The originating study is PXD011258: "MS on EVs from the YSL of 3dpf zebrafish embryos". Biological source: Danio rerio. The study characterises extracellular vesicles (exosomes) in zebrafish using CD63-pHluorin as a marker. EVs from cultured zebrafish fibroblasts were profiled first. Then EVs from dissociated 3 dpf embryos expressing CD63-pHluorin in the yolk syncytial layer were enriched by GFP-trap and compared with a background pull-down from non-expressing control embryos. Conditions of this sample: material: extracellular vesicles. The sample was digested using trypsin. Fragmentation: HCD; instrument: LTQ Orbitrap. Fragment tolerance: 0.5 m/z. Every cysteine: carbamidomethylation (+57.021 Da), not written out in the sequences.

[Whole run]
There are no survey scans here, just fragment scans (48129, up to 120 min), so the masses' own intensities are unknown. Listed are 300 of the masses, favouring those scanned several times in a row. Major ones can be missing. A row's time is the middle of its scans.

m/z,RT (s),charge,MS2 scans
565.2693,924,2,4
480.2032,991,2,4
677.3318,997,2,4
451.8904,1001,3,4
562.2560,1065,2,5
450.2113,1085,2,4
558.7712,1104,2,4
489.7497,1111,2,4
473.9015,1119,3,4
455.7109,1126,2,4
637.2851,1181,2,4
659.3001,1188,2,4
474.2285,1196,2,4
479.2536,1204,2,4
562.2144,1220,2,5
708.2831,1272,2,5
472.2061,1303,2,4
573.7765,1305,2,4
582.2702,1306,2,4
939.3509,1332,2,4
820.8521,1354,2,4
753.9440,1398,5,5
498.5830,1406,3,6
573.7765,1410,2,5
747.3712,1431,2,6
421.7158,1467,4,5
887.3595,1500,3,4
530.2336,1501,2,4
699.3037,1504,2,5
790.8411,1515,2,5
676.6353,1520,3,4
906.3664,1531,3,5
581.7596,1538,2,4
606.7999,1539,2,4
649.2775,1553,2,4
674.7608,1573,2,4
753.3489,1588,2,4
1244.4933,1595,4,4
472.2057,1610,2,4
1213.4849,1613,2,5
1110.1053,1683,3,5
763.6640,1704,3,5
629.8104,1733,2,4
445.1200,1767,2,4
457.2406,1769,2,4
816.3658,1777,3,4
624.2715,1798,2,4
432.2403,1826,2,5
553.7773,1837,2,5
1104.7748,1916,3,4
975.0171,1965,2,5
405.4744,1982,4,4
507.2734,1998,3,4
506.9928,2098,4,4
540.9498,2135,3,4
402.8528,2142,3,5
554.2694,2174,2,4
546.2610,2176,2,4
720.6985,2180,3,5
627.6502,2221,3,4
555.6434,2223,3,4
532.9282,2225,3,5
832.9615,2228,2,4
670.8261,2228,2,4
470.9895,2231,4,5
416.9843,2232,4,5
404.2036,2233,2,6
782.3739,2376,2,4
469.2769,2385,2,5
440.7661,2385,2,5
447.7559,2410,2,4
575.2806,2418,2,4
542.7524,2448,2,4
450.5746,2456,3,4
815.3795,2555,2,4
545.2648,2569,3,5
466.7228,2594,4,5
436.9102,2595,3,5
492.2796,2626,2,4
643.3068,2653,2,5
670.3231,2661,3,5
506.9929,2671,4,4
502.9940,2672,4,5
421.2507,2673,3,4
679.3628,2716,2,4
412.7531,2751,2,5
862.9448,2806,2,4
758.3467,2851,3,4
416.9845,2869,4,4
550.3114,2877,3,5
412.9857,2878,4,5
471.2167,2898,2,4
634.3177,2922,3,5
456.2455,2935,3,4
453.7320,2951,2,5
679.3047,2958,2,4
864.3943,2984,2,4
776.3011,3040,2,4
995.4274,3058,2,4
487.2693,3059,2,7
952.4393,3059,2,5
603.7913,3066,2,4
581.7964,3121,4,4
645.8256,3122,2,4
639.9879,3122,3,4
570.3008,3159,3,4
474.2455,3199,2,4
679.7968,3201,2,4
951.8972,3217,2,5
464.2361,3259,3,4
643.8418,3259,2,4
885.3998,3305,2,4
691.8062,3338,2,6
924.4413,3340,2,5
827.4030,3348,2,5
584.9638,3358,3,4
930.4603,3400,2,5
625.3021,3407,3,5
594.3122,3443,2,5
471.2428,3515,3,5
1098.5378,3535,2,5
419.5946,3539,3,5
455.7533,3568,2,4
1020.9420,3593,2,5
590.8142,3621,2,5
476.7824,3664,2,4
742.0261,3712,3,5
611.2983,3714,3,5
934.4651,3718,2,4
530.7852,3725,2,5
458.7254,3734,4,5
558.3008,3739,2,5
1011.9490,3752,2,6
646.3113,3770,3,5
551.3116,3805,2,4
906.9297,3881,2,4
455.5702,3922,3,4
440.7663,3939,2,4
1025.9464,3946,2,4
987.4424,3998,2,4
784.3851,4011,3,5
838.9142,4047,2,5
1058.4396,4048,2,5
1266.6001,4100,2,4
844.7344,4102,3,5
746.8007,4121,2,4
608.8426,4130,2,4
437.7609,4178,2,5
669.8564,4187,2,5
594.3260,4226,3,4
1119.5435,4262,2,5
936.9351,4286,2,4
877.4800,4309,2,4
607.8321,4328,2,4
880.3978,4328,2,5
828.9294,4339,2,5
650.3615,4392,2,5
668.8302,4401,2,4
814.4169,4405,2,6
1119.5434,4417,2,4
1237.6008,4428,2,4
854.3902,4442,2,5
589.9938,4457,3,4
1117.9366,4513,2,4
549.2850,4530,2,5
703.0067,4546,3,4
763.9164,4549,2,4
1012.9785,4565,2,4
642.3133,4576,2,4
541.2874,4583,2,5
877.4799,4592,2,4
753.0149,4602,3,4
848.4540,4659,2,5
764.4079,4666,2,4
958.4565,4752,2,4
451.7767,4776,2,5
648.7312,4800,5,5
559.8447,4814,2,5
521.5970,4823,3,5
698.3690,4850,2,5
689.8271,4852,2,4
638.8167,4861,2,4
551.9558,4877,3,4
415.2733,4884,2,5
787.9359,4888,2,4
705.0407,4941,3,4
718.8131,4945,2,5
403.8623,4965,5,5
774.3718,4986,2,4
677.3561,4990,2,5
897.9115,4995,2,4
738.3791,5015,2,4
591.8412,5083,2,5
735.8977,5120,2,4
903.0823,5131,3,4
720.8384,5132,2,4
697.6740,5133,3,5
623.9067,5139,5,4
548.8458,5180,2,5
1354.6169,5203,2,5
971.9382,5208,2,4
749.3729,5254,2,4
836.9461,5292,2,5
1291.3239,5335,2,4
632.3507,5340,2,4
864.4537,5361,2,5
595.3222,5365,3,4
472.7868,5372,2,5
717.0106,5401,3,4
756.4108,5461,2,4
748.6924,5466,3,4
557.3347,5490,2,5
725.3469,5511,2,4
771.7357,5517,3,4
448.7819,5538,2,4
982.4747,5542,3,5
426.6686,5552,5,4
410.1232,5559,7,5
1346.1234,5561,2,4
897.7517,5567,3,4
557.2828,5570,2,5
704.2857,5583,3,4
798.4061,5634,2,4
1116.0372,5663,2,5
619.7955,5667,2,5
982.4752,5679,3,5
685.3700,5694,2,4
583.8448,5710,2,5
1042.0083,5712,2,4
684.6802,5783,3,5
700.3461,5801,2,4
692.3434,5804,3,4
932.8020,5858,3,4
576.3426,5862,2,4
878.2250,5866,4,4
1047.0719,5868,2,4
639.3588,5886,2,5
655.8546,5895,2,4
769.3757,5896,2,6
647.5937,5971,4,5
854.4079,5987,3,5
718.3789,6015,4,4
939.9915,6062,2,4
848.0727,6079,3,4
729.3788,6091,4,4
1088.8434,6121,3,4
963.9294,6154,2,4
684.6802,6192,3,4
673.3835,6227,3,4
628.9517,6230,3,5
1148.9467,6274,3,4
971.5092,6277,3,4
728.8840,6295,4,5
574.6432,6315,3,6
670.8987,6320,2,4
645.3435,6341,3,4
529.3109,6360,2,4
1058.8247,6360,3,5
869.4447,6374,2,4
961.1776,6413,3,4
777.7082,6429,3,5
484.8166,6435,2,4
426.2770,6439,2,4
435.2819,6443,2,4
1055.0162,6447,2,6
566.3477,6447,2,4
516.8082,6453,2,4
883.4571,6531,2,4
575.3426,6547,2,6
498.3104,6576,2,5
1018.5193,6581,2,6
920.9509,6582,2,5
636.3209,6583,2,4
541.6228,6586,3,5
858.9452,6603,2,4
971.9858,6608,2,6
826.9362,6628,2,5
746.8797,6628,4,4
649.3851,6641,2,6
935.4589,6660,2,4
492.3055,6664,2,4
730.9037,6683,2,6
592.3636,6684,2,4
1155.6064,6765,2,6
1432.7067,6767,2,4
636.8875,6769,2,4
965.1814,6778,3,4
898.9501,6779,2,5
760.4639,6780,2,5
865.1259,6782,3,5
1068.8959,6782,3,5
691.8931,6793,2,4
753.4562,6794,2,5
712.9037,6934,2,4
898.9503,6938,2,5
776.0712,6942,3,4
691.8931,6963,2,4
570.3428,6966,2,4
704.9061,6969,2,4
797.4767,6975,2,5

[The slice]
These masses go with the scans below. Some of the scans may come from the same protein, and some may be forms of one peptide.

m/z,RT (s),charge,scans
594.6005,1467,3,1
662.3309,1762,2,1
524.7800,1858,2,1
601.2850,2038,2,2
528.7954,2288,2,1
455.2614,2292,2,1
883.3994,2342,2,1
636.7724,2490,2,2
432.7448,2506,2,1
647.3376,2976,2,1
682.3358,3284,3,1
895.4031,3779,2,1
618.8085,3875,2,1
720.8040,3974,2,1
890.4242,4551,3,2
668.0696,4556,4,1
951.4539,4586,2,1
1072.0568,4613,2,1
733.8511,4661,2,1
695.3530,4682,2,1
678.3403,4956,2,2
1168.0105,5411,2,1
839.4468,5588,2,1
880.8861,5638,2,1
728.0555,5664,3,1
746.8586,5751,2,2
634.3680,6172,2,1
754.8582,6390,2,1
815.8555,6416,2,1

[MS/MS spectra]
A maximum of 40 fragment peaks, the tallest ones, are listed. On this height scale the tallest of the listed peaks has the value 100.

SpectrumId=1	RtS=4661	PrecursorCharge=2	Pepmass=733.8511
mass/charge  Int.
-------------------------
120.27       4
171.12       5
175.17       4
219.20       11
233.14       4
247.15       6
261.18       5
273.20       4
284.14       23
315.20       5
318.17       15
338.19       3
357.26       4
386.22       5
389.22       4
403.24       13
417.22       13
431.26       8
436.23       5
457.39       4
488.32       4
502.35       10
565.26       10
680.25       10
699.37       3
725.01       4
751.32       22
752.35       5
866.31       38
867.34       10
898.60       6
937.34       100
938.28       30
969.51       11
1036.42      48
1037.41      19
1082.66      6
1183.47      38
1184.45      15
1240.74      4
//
Matched peaks: {"175.17": "y1", "436.23": "y3", "565.26": "y4", "680.25": "y5", "751.32": "y6", "866.31": "y7", "937.34": "y8", "1036.42": "y9", "1183.47": "y10", "171.12": "b2", "284.14": "b3", "431.26": "b4", "318.17": "y2-NH3", "699.37": "b7-NH3", "403.24": "a4", "502.35": "a5", "725.01": "precursor-H2O++", "752.35": "y6 isotope", "867.34": "y7 isotope", "938.28": "y8 isotope", "1037.41": "y9 isotope", "1184.45": "y10 isotope"}
What it could be:
- LGIFVADADETCR, probability 99%

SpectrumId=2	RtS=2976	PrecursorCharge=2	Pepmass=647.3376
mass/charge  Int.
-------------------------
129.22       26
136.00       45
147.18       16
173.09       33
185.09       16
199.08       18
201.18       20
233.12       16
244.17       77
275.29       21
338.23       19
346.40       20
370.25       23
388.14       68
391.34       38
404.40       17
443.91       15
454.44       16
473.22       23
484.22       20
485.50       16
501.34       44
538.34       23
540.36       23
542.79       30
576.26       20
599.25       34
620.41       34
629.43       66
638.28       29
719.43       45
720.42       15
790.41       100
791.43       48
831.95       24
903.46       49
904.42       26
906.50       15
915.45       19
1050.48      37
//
Matched peaks: {"147.18": "y1", "275.29": "y2", "404.40": "y3", "620.41": "y5", "719.43": "y6", "790.41": "y7", "903.46": "y8", "1050.48": "y9", "173.09": "b2", "244.17": "b3", "391.34": "b4", "129.22": "y1-H2O", "638.28": "precursor-H2O++", "720.42": "y6 isotope", "791.43": "y7 isotope", "904.42": "y8 isotope"}
What it could be:
- DGAFLAVTDEKK, probability 99%

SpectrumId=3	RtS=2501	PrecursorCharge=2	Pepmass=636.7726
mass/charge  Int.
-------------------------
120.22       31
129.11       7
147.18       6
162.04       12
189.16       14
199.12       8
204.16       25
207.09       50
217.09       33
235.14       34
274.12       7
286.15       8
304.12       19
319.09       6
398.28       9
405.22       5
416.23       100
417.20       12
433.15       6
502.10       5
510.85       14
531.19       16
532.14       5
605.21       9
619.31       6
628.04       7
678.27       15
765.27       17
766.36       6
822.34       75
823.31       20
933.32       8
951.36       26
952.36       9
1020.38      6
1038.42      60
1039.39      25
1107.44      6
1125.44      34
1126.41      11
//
Matched peaks: no assignments
What it could be: not identified

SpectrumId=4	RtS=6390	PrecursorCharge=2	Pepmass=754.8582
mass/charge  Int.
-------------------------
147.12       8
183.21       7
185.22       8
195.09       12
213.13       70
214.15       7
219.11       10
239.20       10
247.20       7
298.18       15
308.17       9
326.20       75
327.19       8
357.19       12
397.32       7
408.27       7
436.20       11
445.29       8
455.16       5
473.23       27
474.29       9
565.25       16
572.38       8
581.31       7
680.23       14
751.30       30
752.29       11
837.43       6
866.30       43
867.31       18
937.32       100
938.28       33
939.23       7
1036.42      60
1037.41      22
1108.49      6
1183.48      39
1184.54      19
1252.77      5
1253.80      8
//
Compared with scan 1, the neutral mass is about 42.01 Da heavier. The peaks in common include scan 1's y3, y4, y5, y6, y7, y8, y9 and y10. Shifted by that mass: that scan's b2 to 213.13, b3 to 326.20, b4 to 473.23.
Matched peaks: {"436.20": "y3", "565.25": "y4", "680.23": "y5", "751.30": "y6", "866.30": "y7", "937.32": "y8", "1036.42": "y9", "1183.48": "y10", "213.13": "b2", "326.20": "b3", "473.23": "b4", "572.38": "b5", "195.09": "b2-H2O", "308.17": "b3-H2O", "455.16": "b4-H2O", "185.22": "a2", "298.18": "a3", "445.29": "a4", "474.29": "b4 isotope", "752.29": "y6 isotope", "867.31": "y7 isotope", "938.28": "y8 isotope", "1037.41": "y9 isotope", "1184.54": "y10 isotope"}
What it could be:
- (ac)-LGIFVADADETCR, probability 80%

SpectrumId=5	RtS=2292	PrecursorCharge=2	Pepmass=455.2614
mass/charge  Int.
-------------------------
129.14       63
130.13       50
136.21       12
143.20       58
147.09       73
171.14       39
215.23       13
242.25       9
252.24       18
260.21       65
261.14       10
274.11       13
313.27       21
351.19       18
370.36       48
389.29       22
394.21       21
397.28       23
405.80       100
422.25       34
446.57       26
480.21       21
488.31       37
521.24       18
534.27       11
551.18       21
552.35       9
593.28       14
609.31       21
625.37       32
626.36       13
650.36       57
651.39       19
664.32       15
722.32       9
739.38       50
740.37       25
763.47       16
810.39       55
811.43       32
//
Matched peaks: {"147.09": "y1", "260.21": "y2", "389.29": "y3", "488.31": "y4", "625.37": "y5", "313.27": "y5++", "739.38": "y6", "370.36": "y6++", "810.39": "y7", "405.80": "y7++", "171.14": "b2", "422.25": "b4", "521.24": "b5", "650.36": "b6", "763.47": "b7", "129.14": "y1-H2O", "242.25": "y2-H2O", "143.20": "a2", "394.21": "a4", "446.57": "precursor-H2O++", "626.36": "y5 isotope", "651.39": "b6 isotope", "740.37": "y6 isotope", "811.43": "y7 isotope"}
What it could be:
- VANHVELK, probability 99%

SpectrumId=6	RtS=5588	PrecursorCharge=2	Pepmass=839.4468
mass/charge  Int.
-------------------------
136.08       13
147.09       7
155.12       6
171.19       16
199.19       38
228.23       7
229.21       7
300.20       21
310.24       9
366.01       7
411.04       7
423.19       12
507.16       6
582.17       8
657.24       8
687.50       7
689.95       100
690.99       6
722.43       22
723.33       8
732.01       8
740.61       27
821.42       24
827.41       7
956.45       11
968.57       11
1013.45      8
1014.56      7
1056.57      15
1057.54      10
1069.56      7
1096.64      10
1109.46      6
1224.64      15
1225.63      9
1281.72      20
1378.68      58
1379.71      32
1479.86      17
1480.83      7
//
Matched peaks: {"147.09": "y1", "310.24": "y2", "423.19": "y3", "722.43": "y6", "821.42": "y7", "968.57": "y8", "1096.64": "y9", "1224.64": "y11", "1281.72": "y12", "1378.68": "y13", "689.95": "y13++", "1479.86": "y14", "740.61": "y14++", "199.19": "b2", "300.20": "b3", "582.17": "b7", "956.45": "b10", "1013.45": "b11", "1109.46": "b12-NH3", "171.19": "a2", "136.08": "Imm-Y", "723.33": "y6 isotope", "1225.63": "y11 isotope", "1379.71": "y13 isotope", "1480.83": "y14 isotope"}
What it could be:
- TPTPGGAQFVGLELYK, probability 99%

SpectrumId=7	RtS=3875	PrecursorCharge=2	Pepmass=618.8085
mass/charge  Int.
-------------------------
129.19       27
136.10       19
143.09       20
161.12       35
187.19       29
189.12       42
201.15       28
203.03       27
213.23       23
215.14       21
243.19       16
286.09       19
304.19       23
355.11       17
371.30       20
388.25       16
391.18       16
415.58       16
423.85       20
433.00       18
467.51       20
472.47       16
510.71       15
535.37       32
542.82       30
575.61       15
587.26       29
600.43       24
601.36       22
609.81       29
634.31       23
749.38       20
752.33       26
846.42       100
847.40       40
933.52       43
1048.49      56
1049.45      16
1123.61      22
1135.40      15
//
Matched peaks: {"388.25": "y3", "535.37": "y4", "634.31": "y5", "749.38": "y6", "846.42": "y7", "423.85": "y7++", "933.52": "y8", "467.51": "y8++", "1048.49": "y9", "1135.40": "y10", "189.12": "b2", "304.19": "b3", "391.18": "b4", "129.19": "y1-H2O", "243.19": "y2-NH3", "371.30": "y3-NH3", "286.09": "b3-H2O", "161.12": "a2", "609.81": "precursor-H2O++", "847.40": "y7 isotope", "1049.45": "y9 isotope"}
What it could be:
- TSDSPDVFQIK, probability 99%

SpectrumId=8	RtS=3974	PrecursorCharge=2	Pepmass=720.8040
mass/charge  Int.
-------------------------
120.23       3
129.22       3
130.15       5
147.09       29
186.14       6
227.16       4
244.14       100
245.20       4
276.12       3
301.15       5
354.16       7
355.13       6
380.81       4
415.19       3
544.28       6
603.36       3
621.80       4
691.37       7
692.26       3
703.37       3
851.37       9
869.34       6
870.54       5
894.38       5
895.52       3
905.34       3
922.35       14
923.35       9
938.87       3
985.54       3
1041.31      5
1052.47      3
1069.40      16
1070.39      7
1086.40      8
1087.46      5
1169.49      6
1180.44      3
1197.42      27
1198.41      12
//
Matched peaks: {"147.09": "y1", "244.14": "y2", "301.15": "b2", "415.19": "b3", "544.28": "b4", "691.37": "b5", "851.37": "b6", "922.35": "b7", "1069.40": "b8", "1197.42": "b9", "129.22": "y1-H2O", "130.15": "y1-NH3", "227.16": "y2-NH3", "354.16": "y3-H2O", "905.34": "b7-NH3", "1052.47": "b8-NH3", "1180.44": "b9-NH3", "894.38": "a7", "1169.49": "a9", "120.23": "Imm-F", "692.26": "b5 isotope", "923.35": "b7 isotope", "1070.39": "b8 isotope", "1198.41": "b9 isotope"}
What it could be:
- HYNEFCAFQPQ, probability 99%

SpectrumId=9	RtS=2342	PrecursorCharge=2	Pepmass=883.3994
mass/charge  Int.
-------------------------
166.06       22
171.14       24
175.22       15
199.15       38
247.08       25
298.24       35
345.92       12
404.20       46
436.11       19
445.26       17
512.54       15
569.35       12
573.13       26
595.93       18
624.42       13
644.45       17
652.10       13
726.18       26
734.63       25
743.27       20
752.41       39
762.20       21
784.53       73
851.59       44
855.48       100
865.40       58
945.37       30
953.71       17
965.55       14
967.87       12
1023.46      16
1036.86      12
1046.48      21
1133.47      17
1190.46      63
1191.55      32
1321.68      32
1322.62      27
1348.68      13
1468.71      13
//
Matched peaks: {"436.11": "y3", "573.13": "y4", "644.45": "y5", "743.27": "y6", "945.37": "y8", "1046.48": "y9", "1133.47": "y10", "1190.46": "y11", "595.93": "y11++", "1321.68": "y12", "1468.71": "y13", "734.63": "y13++", "784.53": "y14++", "199.15": "b2", "298.24": "b3", "445.26": "b4", "1023.46": "b10", "171.14": "a2", "1191.55": "y11 isotope", "1322.62": "y12 isotope"}
What it could be:
- VVVM(ox)MGSTSDVAHCEK, probability 95%

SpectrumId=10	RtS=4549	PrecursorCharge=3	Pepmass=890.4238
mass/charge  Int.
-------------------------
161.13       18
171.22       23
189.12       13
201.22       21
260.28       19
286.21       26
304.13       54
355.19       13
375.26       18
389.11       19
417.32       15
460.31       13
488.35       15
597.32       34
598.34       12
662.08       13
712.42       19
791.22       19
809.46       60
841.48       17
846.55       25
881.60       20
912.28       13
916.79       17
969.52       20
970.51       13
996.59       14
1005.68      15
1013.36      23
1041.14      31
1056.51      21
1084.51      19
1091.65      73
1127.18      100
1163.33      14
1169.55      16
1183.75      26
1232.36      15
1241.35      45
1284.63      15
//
Matched peaks: {"260.28": "y2", "460.31": "y4", "597.32": "y5", "712.42": "y6", "809.46": "y7", "969.52": "y8", "1056.51": "y9", "1169.55": "y10", "1284.63": "y11", "1005.68": "y17++", "1041.14": "y18++", "1091.65": "y19++", "1127.18": "y20++", "1183.75": "y21++", "1241.35": "y22++", "189.12": "b2", "304.13": "b3", "417.32": "b4", "488.35": "b5", "996.59": "y17-H2O++", "161.13": "a2", "598.34": "y5 isotope", "970.51": "y8 isotope"}
What it could be:
- STDIATACEHSVLDLSCPDHTVIK, probability 99%

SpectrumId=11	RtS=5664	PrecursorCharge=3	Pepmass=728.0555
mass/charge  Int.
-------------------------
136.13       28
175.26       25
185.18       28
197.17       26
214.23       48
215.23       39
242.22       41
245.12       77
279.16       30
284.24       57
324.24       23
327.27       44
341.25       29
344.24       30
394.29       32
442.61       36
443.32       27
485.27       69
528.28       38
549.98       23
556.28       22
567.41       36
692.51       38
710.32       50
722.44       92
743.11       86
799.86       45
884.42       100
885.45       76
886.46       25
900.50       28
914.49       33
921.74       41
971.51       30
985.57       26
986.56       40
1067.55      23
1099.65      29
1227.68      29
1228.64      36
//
Matched peaks: {"175.26": "y1", "394.29": "y6++", "884.42": "y7", "985.57": "y8", "549.98": "y9++", "1227.68": "y10", "692.51": "y12++", "743.11": "y13++", "799.86": "y14++", "921.74": "y16++", "971.51": "y17++", "242.22": "b2", "341.25": "b3", "324.24": "b3-NH3", "567.41": "b5-H2O", "1067.55": "b10-NH3", "214.23": "a2", "722.44": "precursor-H2O+++"}
What it could be:
- QLVDEITGVELTPHQTFVR, probability 99%

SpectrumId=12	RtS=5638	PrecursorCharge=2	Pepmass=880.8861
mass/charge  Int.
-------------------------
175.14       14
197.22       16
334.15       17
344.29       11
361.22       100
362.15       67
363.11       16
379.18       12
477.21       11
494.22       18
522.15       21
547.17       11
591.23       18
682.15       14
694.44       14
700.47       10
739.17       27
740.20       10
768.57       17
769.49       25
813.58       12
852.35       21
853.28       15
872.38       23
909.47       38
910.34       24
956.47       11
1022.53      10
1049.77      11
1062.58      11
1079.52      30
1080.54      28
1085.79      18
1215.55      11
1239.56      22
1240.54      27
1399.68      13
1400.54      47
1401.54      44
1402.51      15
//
Matched peaks: {"175.14": "y1", "361.22": "y2", "547.17": "y4", "694.44": "y5", "909.47": "y7", "1022.53": "y8", "1079.52": "y9", "1239.56": "y10", "1399.68": "y11", "700.47": "y11++", "522.15": "b4", "682.15": "b5", "739.17": "b6", "852.35": "b7", "477.21": "b8++", "1400.54": "b12", "1062.58": "y9-NH3", "197.22": "a2", "334.15": "a3", "494.22": "a4", "344.29": "b3-H2O or y2-NH3", "740.20": "b6 isotope", "853.28": "b7 isotope", "910.34": "y7 isotope", "1401.54": "b12 isotope"}
What it could be:
- (pyro)-QLHCCGITNFADWR, probability 99%

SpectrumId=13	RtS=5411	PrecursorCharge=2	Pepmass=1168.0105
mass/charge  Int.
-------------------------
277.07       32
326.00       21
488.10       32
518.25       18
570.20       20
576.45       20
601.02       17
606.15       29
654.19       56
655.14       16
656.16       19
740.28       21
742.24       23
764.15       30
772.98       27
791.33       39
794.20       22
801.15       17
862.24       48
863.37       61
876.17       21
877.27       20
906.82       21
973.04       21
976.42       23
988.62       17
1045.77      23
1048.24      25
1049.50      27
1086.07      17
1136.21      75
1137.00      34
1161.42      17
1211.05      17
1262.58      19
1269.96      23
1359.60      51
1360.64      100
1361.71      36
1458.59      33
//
Matched peaks: {"654.19": "y5", "791.33": "y6", "862.24": "y7", "1048.24": "y8", "1161.42": "y9", "1262.58": "y10", "1359.60": "y11", "1458.59": "y12", "277.07": "b2", "518.25": "b4", "976.42": "b8", "655.14": "y5 isotope"}
What it could be:
- M(ox)EIQEDDVPTLWAHGFCDR, probability 99%

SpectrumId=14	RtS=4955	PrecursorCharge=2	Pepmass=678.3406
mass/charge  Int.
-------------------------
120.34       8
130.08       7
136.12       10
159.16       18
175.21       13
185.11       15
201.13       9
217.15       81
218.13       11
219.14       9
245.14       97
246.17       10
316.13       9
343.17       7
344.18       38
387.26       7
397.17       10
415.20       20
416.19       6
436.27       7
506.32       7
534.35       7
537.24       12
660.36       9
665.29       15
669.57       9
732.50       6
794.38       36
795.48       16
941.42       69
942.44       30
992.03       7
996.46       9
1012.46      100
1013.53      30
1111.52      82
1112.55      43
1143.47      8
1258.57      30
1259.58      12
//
Matched peaks: {"175.21": "y1", "436.27": "y3", "537.24": "y4", "665.29": "y5", "794.38": "y6", "941.42": "y7", "1012.46": "y8", "1111.52": "y9", "1258.57": "y10", "245.14": "b2", "344.18": "b3", "415.20": "b4", "397.17": "b4-H2O", "217.15": "a2", "316.13": "a3", "387.26": "a4", "534.35": "a5", "669.57": "precursor-H2O++", "416.19": "b4 isotope", "795.48": "y6 isotope", "942.44": "y7 isotope", "1013.53": "y8 isotope", "1112.55": "y9 isotope", "1259.58": "y10 isotope"}
What it could be:
- PFVAFEQTNFR, probability 99%

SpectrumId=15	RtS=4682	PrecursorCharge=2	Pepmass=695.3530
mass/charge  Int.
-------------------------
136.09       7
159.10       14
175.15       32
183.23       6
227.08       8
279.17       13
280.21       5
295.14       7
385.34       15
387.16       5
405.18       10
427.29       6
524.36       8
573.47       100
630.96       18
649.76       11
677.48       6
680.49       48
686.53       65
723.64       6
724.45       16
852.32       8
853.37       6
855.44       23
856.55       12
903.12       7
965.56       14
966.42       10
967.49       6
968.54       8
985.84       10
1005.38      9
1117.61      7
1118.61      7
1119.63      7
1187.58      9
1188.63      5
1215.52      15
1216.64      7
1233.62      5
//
Matched peaks: {"175.15": "y1", "385.34": "y3", "985.84": "y8", "573.47": "y9++", "630.96": "y10++", "405.18": "b3", "1005.38": "b8", "1215.52": "b10", "524.36": "y4-NH3", "723.64": "y6-H2O", "724.45": "y6-NH3", "855.44": "y7-NH3", "968.54": "y8-NH3", "227.08": "b2-H2O", "387.16": "b3-H2O", "1187.58": "a10", "686.53": "precursor-H2O++", "856.55": "y7-NH3 isotope", "1216.64": "b10 isotope"}
What it could be:
- (ac)-SDCLMSLRPIR, probability 80%

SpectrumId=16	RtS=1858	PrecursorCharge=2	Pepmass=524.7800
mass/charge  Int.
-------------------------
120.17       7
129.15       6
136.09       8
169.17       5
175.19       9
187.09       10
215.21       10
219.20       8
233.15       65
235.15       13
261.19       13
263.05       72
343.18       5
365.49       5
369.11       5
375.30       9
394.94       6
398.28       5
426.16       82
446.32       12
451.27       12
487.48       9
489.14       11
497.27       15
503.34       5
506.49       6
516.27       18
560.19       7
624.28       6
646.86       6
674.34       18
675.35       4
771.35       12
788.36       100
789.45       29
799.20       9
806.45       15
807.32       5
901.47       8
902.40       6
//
Matched peaks: {"175.19": "y1", "446.32": "y4", "560.19": "y5", "788.36": "y7", "394.94": "y7++", "901.47": "y8", "451.27": "y8++", "261.19": "b2", "489.14": "b4", "771.35": "y7-NH3", "233.15": "a2", "375.30": "y3 or b3", "674.34": "y6 or b6", "789.45": "y7 isotope", "902.40": "y8 isotope"}
What it could be:
- FINNNAVTR, probability 99%

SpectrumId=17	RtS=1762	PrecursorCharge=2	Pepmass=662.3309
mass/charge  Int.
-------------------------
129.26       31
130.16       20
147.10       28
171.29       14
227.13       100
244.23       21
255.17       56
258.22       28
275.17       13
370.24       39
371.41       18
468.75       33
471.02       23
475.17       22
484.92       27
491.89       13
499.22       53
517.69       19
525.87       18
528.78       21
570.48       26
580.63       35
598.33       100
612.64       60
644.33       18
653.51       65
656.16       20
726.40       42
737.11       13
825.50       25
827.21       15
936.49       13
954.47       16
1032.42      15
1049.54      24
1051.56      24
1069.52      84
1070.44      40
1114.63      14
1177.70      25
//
Matched peaks: {"147.10": "y1", "275.17": "y2", "726.40": "y6", "825.50": "y7", "954.47": "y8", "1069.52": "y9", "255.17": "b2", "370.24": "b3", "499.22": "b4", "598.33": "b5", "936.49": "b8", "1049.54": "b9", "1177.70": "b10", "258.22": "y2-NH3", "1051.56": "y9-H2O", "1032.42": "b9-NH3", "227.13": "a2", "468.75": "b8++ or y8-H2O++", "653.51": "precursor-H2O++", "1070.44": "y9 isotope"}
What it could be:
- (+26)-VEDEVNHSIQK, probability 85%

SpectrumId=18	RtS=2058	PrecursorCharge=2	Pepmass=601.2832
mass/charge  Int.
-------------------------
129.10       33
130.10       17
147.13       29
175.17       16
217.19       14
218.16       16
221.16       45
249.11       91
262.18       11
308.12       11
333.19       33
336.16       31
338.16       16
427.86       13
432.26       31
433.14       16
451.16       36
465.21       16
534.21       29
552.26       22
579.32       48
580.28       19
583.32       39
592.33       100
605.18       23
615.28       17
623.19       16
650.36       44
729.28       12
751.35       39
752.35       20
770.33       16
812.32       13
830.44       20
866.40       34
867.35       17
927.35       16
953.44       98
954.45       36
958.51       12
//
Matched peaks: {"175.17": "y1", "262.18": "y2", "333.19": "y3", "432.26": "y4", "579.32": "y5", "650.36": "y6", "751.35": "y7", "866.40": "y8", "953.44": "y9", "249.11": "b2", "336.16": "b3", "451.16": "b4", "552.26": "b5", "623.19": "b6", "770.33": "b7", "534.21": "b5-H2O", "605.18": "b6-H2O", "221.16": "a2", "308.12": "a3", "592.33": "precursor-H2O++", "580.28": "y5 isotope", "867.35": "y8 isotope", "954.45": "y9 isotope"}
What it could be:
- (pyro)-QHSDTAFVASR, probability 99%

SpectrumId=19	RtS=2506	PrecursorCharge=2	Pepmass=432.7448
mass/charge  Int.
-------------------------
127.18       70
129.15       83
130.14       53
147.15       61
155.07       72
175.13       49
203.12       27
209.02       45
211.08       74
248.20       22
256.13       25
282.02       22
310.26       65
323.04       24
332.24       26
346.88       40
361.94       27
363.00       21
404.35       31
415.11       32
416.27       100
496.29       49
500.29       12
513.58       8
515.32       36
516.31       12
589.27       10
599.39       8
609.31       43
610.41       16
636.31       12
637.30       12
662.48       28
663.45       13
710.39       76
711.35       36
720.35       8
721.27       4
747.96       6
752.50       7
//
Matched peaks: {"147.15": "y1", "310.26": "y2", "496.29": "y4", "609.31": "y5", "710.39": "y6", "404.35": "y7++", "155.07": "b2", "256.13": "b3", "129.15": "y1-H2O", "127.18": "a2", "610.41": "y5 isotope", "711.35": "y6 isotope"}
What it could be:
- GPTLSVYK, probability 99%

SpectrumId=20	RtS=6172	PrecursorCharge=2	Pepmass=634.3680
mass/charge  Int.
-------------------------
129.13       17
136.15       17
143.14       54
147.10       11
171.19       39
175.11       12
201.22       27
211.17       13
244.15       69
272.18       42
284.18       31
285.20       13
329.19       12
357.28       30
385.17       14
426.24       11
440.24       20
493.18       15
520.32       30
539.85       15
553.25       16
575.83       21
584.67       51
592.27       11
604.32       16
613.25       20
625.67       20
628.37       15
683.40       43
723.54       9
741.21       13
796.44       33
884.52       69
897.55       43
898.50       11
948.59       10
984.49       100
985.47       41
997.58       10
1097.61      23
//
Matched peaks: {"147.10": "y1", "244.15": "y2", "357.28": "y3", "520.32": "y4", "683.40": "y5", "796.44": "y6", "897.55": "y7", "984.49": "y8", "1097.61": "y9", "171.19": "b2", "284.18": "b3", "129.13": "y1-H2O", "440.24": "y7-H2O++", "143.14": "a2", "625.67": "precursor-H2O++", "136.15": "Imm-Y", "898.50": "y7 isotope", "985.47": "y8 isotope"}
What it could be:
- GLISTIYYLPK, probability 99%

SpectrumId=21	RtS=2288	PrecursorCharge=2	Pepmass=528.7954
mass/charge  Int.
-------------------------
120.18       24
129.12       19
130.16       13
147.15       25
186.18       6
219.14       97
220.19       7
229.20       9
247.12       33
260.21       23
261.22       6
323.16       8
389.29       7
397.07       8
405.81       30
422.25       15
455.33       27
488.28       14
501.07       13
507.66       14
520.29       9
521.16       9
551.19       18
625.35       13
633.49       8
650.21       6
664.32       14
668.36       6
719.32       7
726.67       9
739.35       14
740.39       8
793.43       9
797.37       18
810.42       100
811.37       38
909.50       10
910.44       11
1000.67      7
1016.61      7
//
Against scan 5, this peptide measures about 147.07 Da heavier. The peaks in common include scan 5's y1, y2, y3, y4, y5, y6, y7 and y7++. Shifted by that mass: scan 5's b5 to 668.36 (b6 here), b6 to 797.37 (b7 here), b7 to 910.44 (b8 here).
Matched peaks: {"147.15": "y1", "260.21": "y2", "389.29": "y3", "488.28": "y4", "625.35": "y5", "739.35": "y6", "810.42": "y7", "405.81": "y7++", "909.50": "y8", "455.33": "y8++", "247.12": "b2", "668.36": "b6", "797.37": "b7", "910.44": "b8", "129.12": "y1-H2O", "793.43": "y7-NH3", "229.20": "b2-H2O", "551.19": "b5-H2O", "650.21": "b6-H2O", "219.14": "a2", "740.39": "y6 isotope", "811.37": "y7 isotope"}
What it could be:
- FVANHVELK, probability 99%

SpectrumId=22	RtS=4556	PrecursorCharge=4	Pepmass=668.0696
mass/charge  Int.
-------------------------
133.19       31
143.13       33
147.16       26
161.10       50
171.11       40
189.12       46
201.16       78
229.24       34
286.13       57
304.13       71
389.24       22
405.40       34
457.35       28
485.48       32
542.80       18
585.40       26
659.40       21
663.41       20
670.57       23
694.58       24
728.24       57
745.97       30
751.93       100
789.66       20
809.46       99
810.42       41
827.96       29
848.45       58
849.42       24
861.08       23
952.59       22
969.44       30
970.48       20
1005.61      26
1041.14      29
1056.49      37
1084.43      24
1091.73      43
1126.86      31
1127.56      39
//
The same neutral mass as scan 10, at another charge and at about the same time. Recurring here: scan 10's b3, y7, y8, y9, y17++, y18++, y19++ and y20++.
Matched peaks: {"147.16": "y1", "809.46": "y7", "405.40": "y7++", "969.44": "y8", "485.48": "y8++", "1056.49": "y9", "585.40": "y10++", "861.08": "y15++", "1005.61": "y17++", "1041.14": "y18++", "694.58": "y18+++", "1091.73": "y19++", "728.24": "y19+++", "1126.86": "y20++", "751.93": "y20+++", "789.66": "y21+++", "827.96": "y22+++", "189.12": "b2", "304.13": "b3", "171.11": "b2-H2O", "286.13": "b3-H2O", "161.10": "a2", "389.24": "a4", "810.42": "y7 isotope", "970.48": "y8 isotope"}
What it could be:
- STDIATACEHSVLDLSCPDHTVIK, probability 99%

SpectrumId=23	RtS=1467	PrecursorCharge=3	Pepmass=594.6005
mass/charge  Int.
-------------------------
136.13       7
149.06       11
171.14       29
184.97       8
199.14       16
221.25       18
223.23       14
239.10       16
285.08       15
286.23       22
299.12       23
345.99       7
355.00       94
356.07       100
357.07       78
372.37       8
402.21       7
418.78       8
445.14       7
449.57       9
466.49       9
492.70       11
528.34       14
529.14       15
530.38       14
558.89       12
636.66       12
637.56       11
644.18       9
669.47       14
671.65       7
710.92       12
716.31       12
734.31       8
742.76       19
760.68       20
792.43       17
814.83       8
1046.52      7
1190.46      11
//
Compared with scan 9, this peptide measures about 16.00 Da heavier. Recurring here: scan 9's b2, b4, y5, y9 and y11. Shifted by that mass, divided by the ion's charge: scan 9's y13++ to 742.76, y14++ to 792.43.
Matched peaks: {"644.18": "y5", "372.37": "y6++", "1046.52": "y9", "1190.46": "y11", "669.47": "y12++", "742.76": "y13++", "792.43": "y14++", "199.14": "b2", "445.14": "b4", "223.23": "b4++", "171.14": "a2"}
What it could be:
- VVVM(ox)M(ox)GSTSDVAHCEK, probability 90%

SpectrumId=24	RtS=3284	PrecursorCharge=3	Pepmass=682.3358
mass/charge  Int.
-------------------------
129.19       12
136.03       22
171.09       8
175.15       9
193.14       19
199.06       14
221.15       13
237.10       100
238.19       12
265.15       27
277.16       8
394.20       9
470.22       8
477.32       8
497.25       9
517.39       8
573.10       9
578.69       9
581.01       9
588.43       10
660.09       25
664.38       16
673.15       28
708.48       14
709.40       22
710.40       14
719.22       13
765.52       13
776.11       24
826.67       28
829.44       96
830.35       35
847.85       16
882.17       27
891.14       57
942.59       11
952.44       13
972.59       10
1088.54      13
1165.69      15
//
Matched peaks: {"175.15": "y1", "517.39": "y4", "829.44": "y7", "942.59": "y8", "719.22": "y12++", "776.11": "y13++", "826.67": "y14++", "891.14": "y15++", "972.59": "y16++", "265.15": "b2", "394.20": "b3", "882.17": "y15-H2O++", "477.32": "b4-H2O", "237.10": "a2", "588.43": "y10-H2O++ or y15-H2O+++", "136.03": "Imm-Y", "830.35": "y7 isotope"}
What it could be:
- TYETIDENHIPTNTIQR, probability 99%

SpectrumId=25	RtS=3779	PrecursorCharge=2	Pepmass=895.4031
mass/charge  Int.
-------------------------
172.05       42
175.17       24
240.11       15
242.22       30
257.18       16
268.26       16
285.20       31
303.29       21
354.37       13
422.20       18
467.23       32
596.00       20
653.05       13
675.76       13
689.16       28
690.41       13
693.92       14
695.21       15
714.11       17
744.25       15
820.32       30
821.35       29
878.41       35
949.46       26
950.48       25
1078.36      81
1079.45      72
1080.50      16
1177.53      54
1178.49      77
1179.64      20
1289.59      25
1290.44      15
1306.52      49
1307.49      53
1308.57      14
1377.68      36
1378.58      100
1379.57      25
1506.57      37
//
Matched peaks: {"175.17": "y1", "303.29": "y2", "820.32": "y6", "949.46": "y7", "1078.36": "y8", "1177.53": "y9", "1306.52": "y10", "1377.68": "y11", "172.05": "b2", "285.20": "b3", "1289.59": "y10-NH3", "268.26": "b3-NH3", "467.23": "b5-NH3", "257.18": "a3", "689.16": "y5 or y11++", "1290.44": "y10-NH3 isotope"}
What it could be:
- GNIQAEVEEMQEEQR, probability 99%

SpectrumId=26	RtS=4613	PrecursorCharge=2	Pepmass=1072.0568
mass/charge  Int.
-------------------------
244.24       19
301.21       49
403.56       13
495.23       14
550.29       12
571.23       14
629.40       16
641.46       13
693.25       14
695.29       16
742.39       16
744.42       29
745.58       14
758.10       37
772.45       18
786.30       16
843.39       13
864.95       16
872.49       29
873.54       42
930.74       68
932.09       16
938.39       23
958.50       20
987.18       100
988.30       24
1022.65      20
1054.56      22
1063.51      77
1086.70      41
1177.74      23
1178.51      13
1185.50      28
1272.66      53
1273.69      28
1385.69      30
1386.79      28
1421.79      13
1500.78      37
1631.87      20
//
Matched peaks: {"244.24": "y2", "301.21": "y3", "629.40": "y6", "744.42": "y7", "872.49": "y8", "1086.70": "y10", "1272.66": "y12", "1385.69": "y13", "693.25": "y13++", "1500.78": "y14", "1631.87": "y15", "873.54": "y16++", "930.74": "y17++", "987.18": "y18++", "1022.65": "y19++", "958.50": "b9", "758.10": "b14++", "495.23": "b5-NH3", "843.39": "a8", "1063.51": "precursor-H2O++", "745.58": "y7 isotope", "1273.69": "y12 isotope", "1386.79": "y13 isotope"}
What it could be:
- VAINNMDLSVVDKDQSIGPK, probability 99%

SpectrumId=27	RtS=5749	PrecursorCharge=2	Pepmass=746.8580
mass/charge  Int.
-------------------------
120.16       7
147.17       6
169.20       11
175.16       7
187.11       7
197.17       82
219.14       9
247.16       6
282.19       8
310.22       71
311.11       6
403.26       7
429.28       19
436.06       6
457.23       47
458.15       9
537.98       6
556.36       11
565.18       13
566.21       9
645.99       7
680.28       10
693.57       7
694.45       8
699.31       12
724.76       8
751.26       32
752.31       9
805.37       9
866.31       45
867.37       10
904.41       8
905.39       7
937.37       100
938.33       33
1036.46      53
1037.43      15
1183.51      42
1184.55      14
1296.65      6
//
Relative to scan 1, the neutral mass is about 26.01 Da heavier. Recurring here: that scan's y3, y4, y5, y6, y7, y8, y9 and y10. Moved by the same mass: that scan's b2 to 197.17, b3 to 310.22, b4 to 457.23.
Matched peaks: {"175.16": "y1", "436.06": "y3", "565.18": "y4", "680.28": "y5", "751.26": "y6", "866.31": "y7", "937.37": "y8", "1036.46": "y9", "1183.51": "y10", "1296.65": "y11", "197.17": "b2", "310.22": "b3", "457.23": "b4", "556.36": "b5", "169.20": "a2", "282.19": "a3", "429.28": "a4", "120.16": "Imm-F", "458.15": "b4 isotope", "752.31": "y6 isotope", "867.37": "y7 isotope", "938.33": "y8 isotope", "1037.43": "y9 isotope", "1184.55": "y10 isotope"}
What it could be:
- (+26)-LGIFVADADETCR, probability 90%

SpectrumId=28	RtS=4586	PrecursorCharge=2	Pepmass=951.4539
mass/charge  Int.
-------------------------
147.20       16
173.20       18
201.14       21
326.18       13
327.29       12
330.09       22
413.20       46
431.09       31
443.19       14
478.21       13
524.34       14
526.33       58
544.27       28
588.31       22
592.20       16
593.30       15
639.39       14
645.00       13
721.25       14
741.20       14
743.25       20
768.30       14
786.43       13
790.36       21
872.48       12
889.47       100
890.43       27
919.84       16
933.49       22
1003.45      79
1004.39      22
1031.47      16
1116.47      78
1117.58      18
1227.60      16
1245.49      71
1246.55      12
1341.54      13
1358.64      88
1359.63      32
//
Matched peaks: {"147.20": "y1", "478.21": "y4", "592.20": "y5", "721.25": "y6", "889.47": "y8", "1003.45": "y9", "1116.47": "y10", "1245.49": "y11", "1358.64": "y12", "201.14": "b2", "330.09": "b3", "431.09": "b4", "544.27": "b5", "786.43": "b7", "1227.60": "y11-H2O", "1341.54": "y12-NH3", "413.20": "b4-H2O", "526.33": "b5-H2O", "639.39": "b6-H2O", "768.30": "b7-H2O", "173.20": "a2", "890.43": "y8 isotope", "1004.39": "y9 isotope", "1117.58": "y10 isotope", "1246.55": "y11 isotope", "1359.63": "y12 isotope"}
What it could be:
- AEETILELNPAENTDDK, probability 99%

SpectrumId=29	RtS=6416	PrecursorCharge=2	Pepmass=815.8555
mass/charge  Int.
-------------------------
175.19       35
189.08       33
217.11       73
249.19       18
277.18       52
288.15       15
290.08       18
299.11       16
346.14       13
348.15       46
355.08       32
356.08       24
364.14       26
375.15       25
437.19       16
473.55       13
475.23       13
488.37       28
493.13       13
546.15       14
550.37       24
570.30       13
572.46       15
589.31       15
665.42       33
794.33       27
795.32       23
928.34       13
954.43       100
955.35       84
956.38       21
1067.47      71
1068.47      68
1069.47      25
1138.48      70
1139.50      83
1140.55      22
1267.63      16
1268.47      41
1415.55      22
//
Matched peaks: {"175.19": "y1", "290.08": "y2", "437.19": "y3", "550.37": "y4", "665.42": "y5", "794.33": "y6", "954.43": "y7", "1067.47": "y8", "1138.48": "y9", "1267.63": "y10", "217.11": "b2", "364.14": "b3", "493.13": "b4", "346.14": "b3-H2O", "475.23": "b4-H2O", "546.15": "b5-H2O", "189.08": "a2"}
What it could be:
- SEFEALCEDLFDR, probability 99%

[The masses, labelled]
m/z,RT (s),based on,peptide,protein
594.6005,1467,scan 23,VVVM(ox)M(ox)GSTSDVAHCEK,paics
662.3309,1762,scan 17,(+26)-VEDEVNHSIQK,tspan3a
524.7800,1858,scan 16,FINNNAVTR,cul1b
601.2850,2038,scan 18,(pyro)-QHSDTAFVASR,paics
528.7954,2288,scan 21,FVANHVELK,rpn2
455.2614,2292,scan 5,VANHVELK,rpn2
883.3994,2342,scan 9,VVVM(ox)MGSTSDVAHCEK,paics
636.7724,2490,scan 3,unknown,-
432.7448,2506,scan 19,GPTLSVYK,cul1b
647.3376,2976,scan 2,DGAFLAVTDEKK,wdr1
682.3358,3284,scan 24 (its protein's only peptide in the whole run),TYETIDENHIPTNTIQR,mt-nd5 (rests on one peptide)
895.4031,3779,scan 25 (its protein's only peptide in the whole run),GNIQAEVEEMQEEQR,slc2a15b (rests on one peptide)
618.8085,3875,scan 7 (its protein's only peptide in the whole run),TSDSPDVFQIK,pycr3 (rests on one peptide)
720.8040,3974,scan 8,HYNEFCAFQPQ,crybb1
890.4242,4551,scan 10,STDIATACEHSVLDLSCPDHTVIK,si:dkeyp-98a7.9
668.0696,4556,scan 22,STDIATACEHSVLDLSCPDHTVIK,si:dkeyp-98a7.9
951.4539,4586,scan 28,AEETILELNPAENTDDK,hyou1
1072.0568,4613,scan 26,VAINNMDLSVVDKDQSIGPK,rpn2
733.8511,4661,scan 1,LGIFVADADETCR,rpn2
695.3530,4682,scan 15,(ac)-SDCLMSLRPIR (uncertain),"a variant or close relative of crybb1, if the peptide is right"
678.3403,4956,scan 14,PFVAFEQTNFR,crybb1
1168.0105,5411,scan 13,M(ox)EIQEDDVPTLWAHGFCDR,crybb1
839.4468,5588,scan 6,TPTPGGAQFVGLELYK,cul1b
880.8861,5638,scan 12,(pyro)-QLHCCGITNFADWR,tspan3a
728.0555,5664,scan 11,QLVDEITGVELTPHQTFVR,rpn2
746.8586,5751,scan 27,(+26)-LGIFVADADETCR,rpn2
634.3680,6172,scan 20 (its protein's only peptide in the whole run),GLISTIYYLPK,tmx2a (rests on one peptide)
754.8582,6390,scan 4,(ac)-LGIFVADADETCR (uncertain),"rpn2, if the peptide is right"
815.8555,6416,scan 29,SEFEALCEDLFDR,hyou1

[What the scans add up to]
- Scans 1, 5, 11, 21, 26 and 27: 5 peptides of Dolichyl-diphosphooligosaccharide--protein glycosyltransferase subunit 2 isoform X1 (rpn2, A0AC58GPH3). These scans cover residues 59-71, 356-364, 371-390 and 417-435 of its 642 residues. Scan 4 may belong here too.
- Scans 6, 16 and 19: 3 peptides of Cullin-1 (cul1b, Q802D4). These scans cover residues 73-88, 220-227 and 400-408 of its 774 residues.
- Scans 8, 13 and 14: 3 peptides of Beta-crystallin B1 (crybb1, Q6DGZ8). These scans cover residues 82-92, 146-164 and 197-207 of its 232 residues. Scan 15 may belong here too.
- Scans 9, 18 and 23: 2 peptides of Bifunctional phosphoribosylaminoimidazole carboxylase/phosphoribosylaminoimidazole succinocarboxamide synthetase isoform X1 (paics, A0AB32TF25). These scans cover residues 697-707 and 885-900 of its 1042 residues.
- Scans 12 and 17: 2 peptides of Tetraspanin (tspan3a, Q4V915). These scans cover residues 111-121 and 144-157 of its 253 residues.
- Scans 28 and 29: 2 peptides of Hypoxia up-regulated protein 1 (hyou1, Q7ZUW2). These scans cover residues 336-348 and 947-963 of its 980 residues.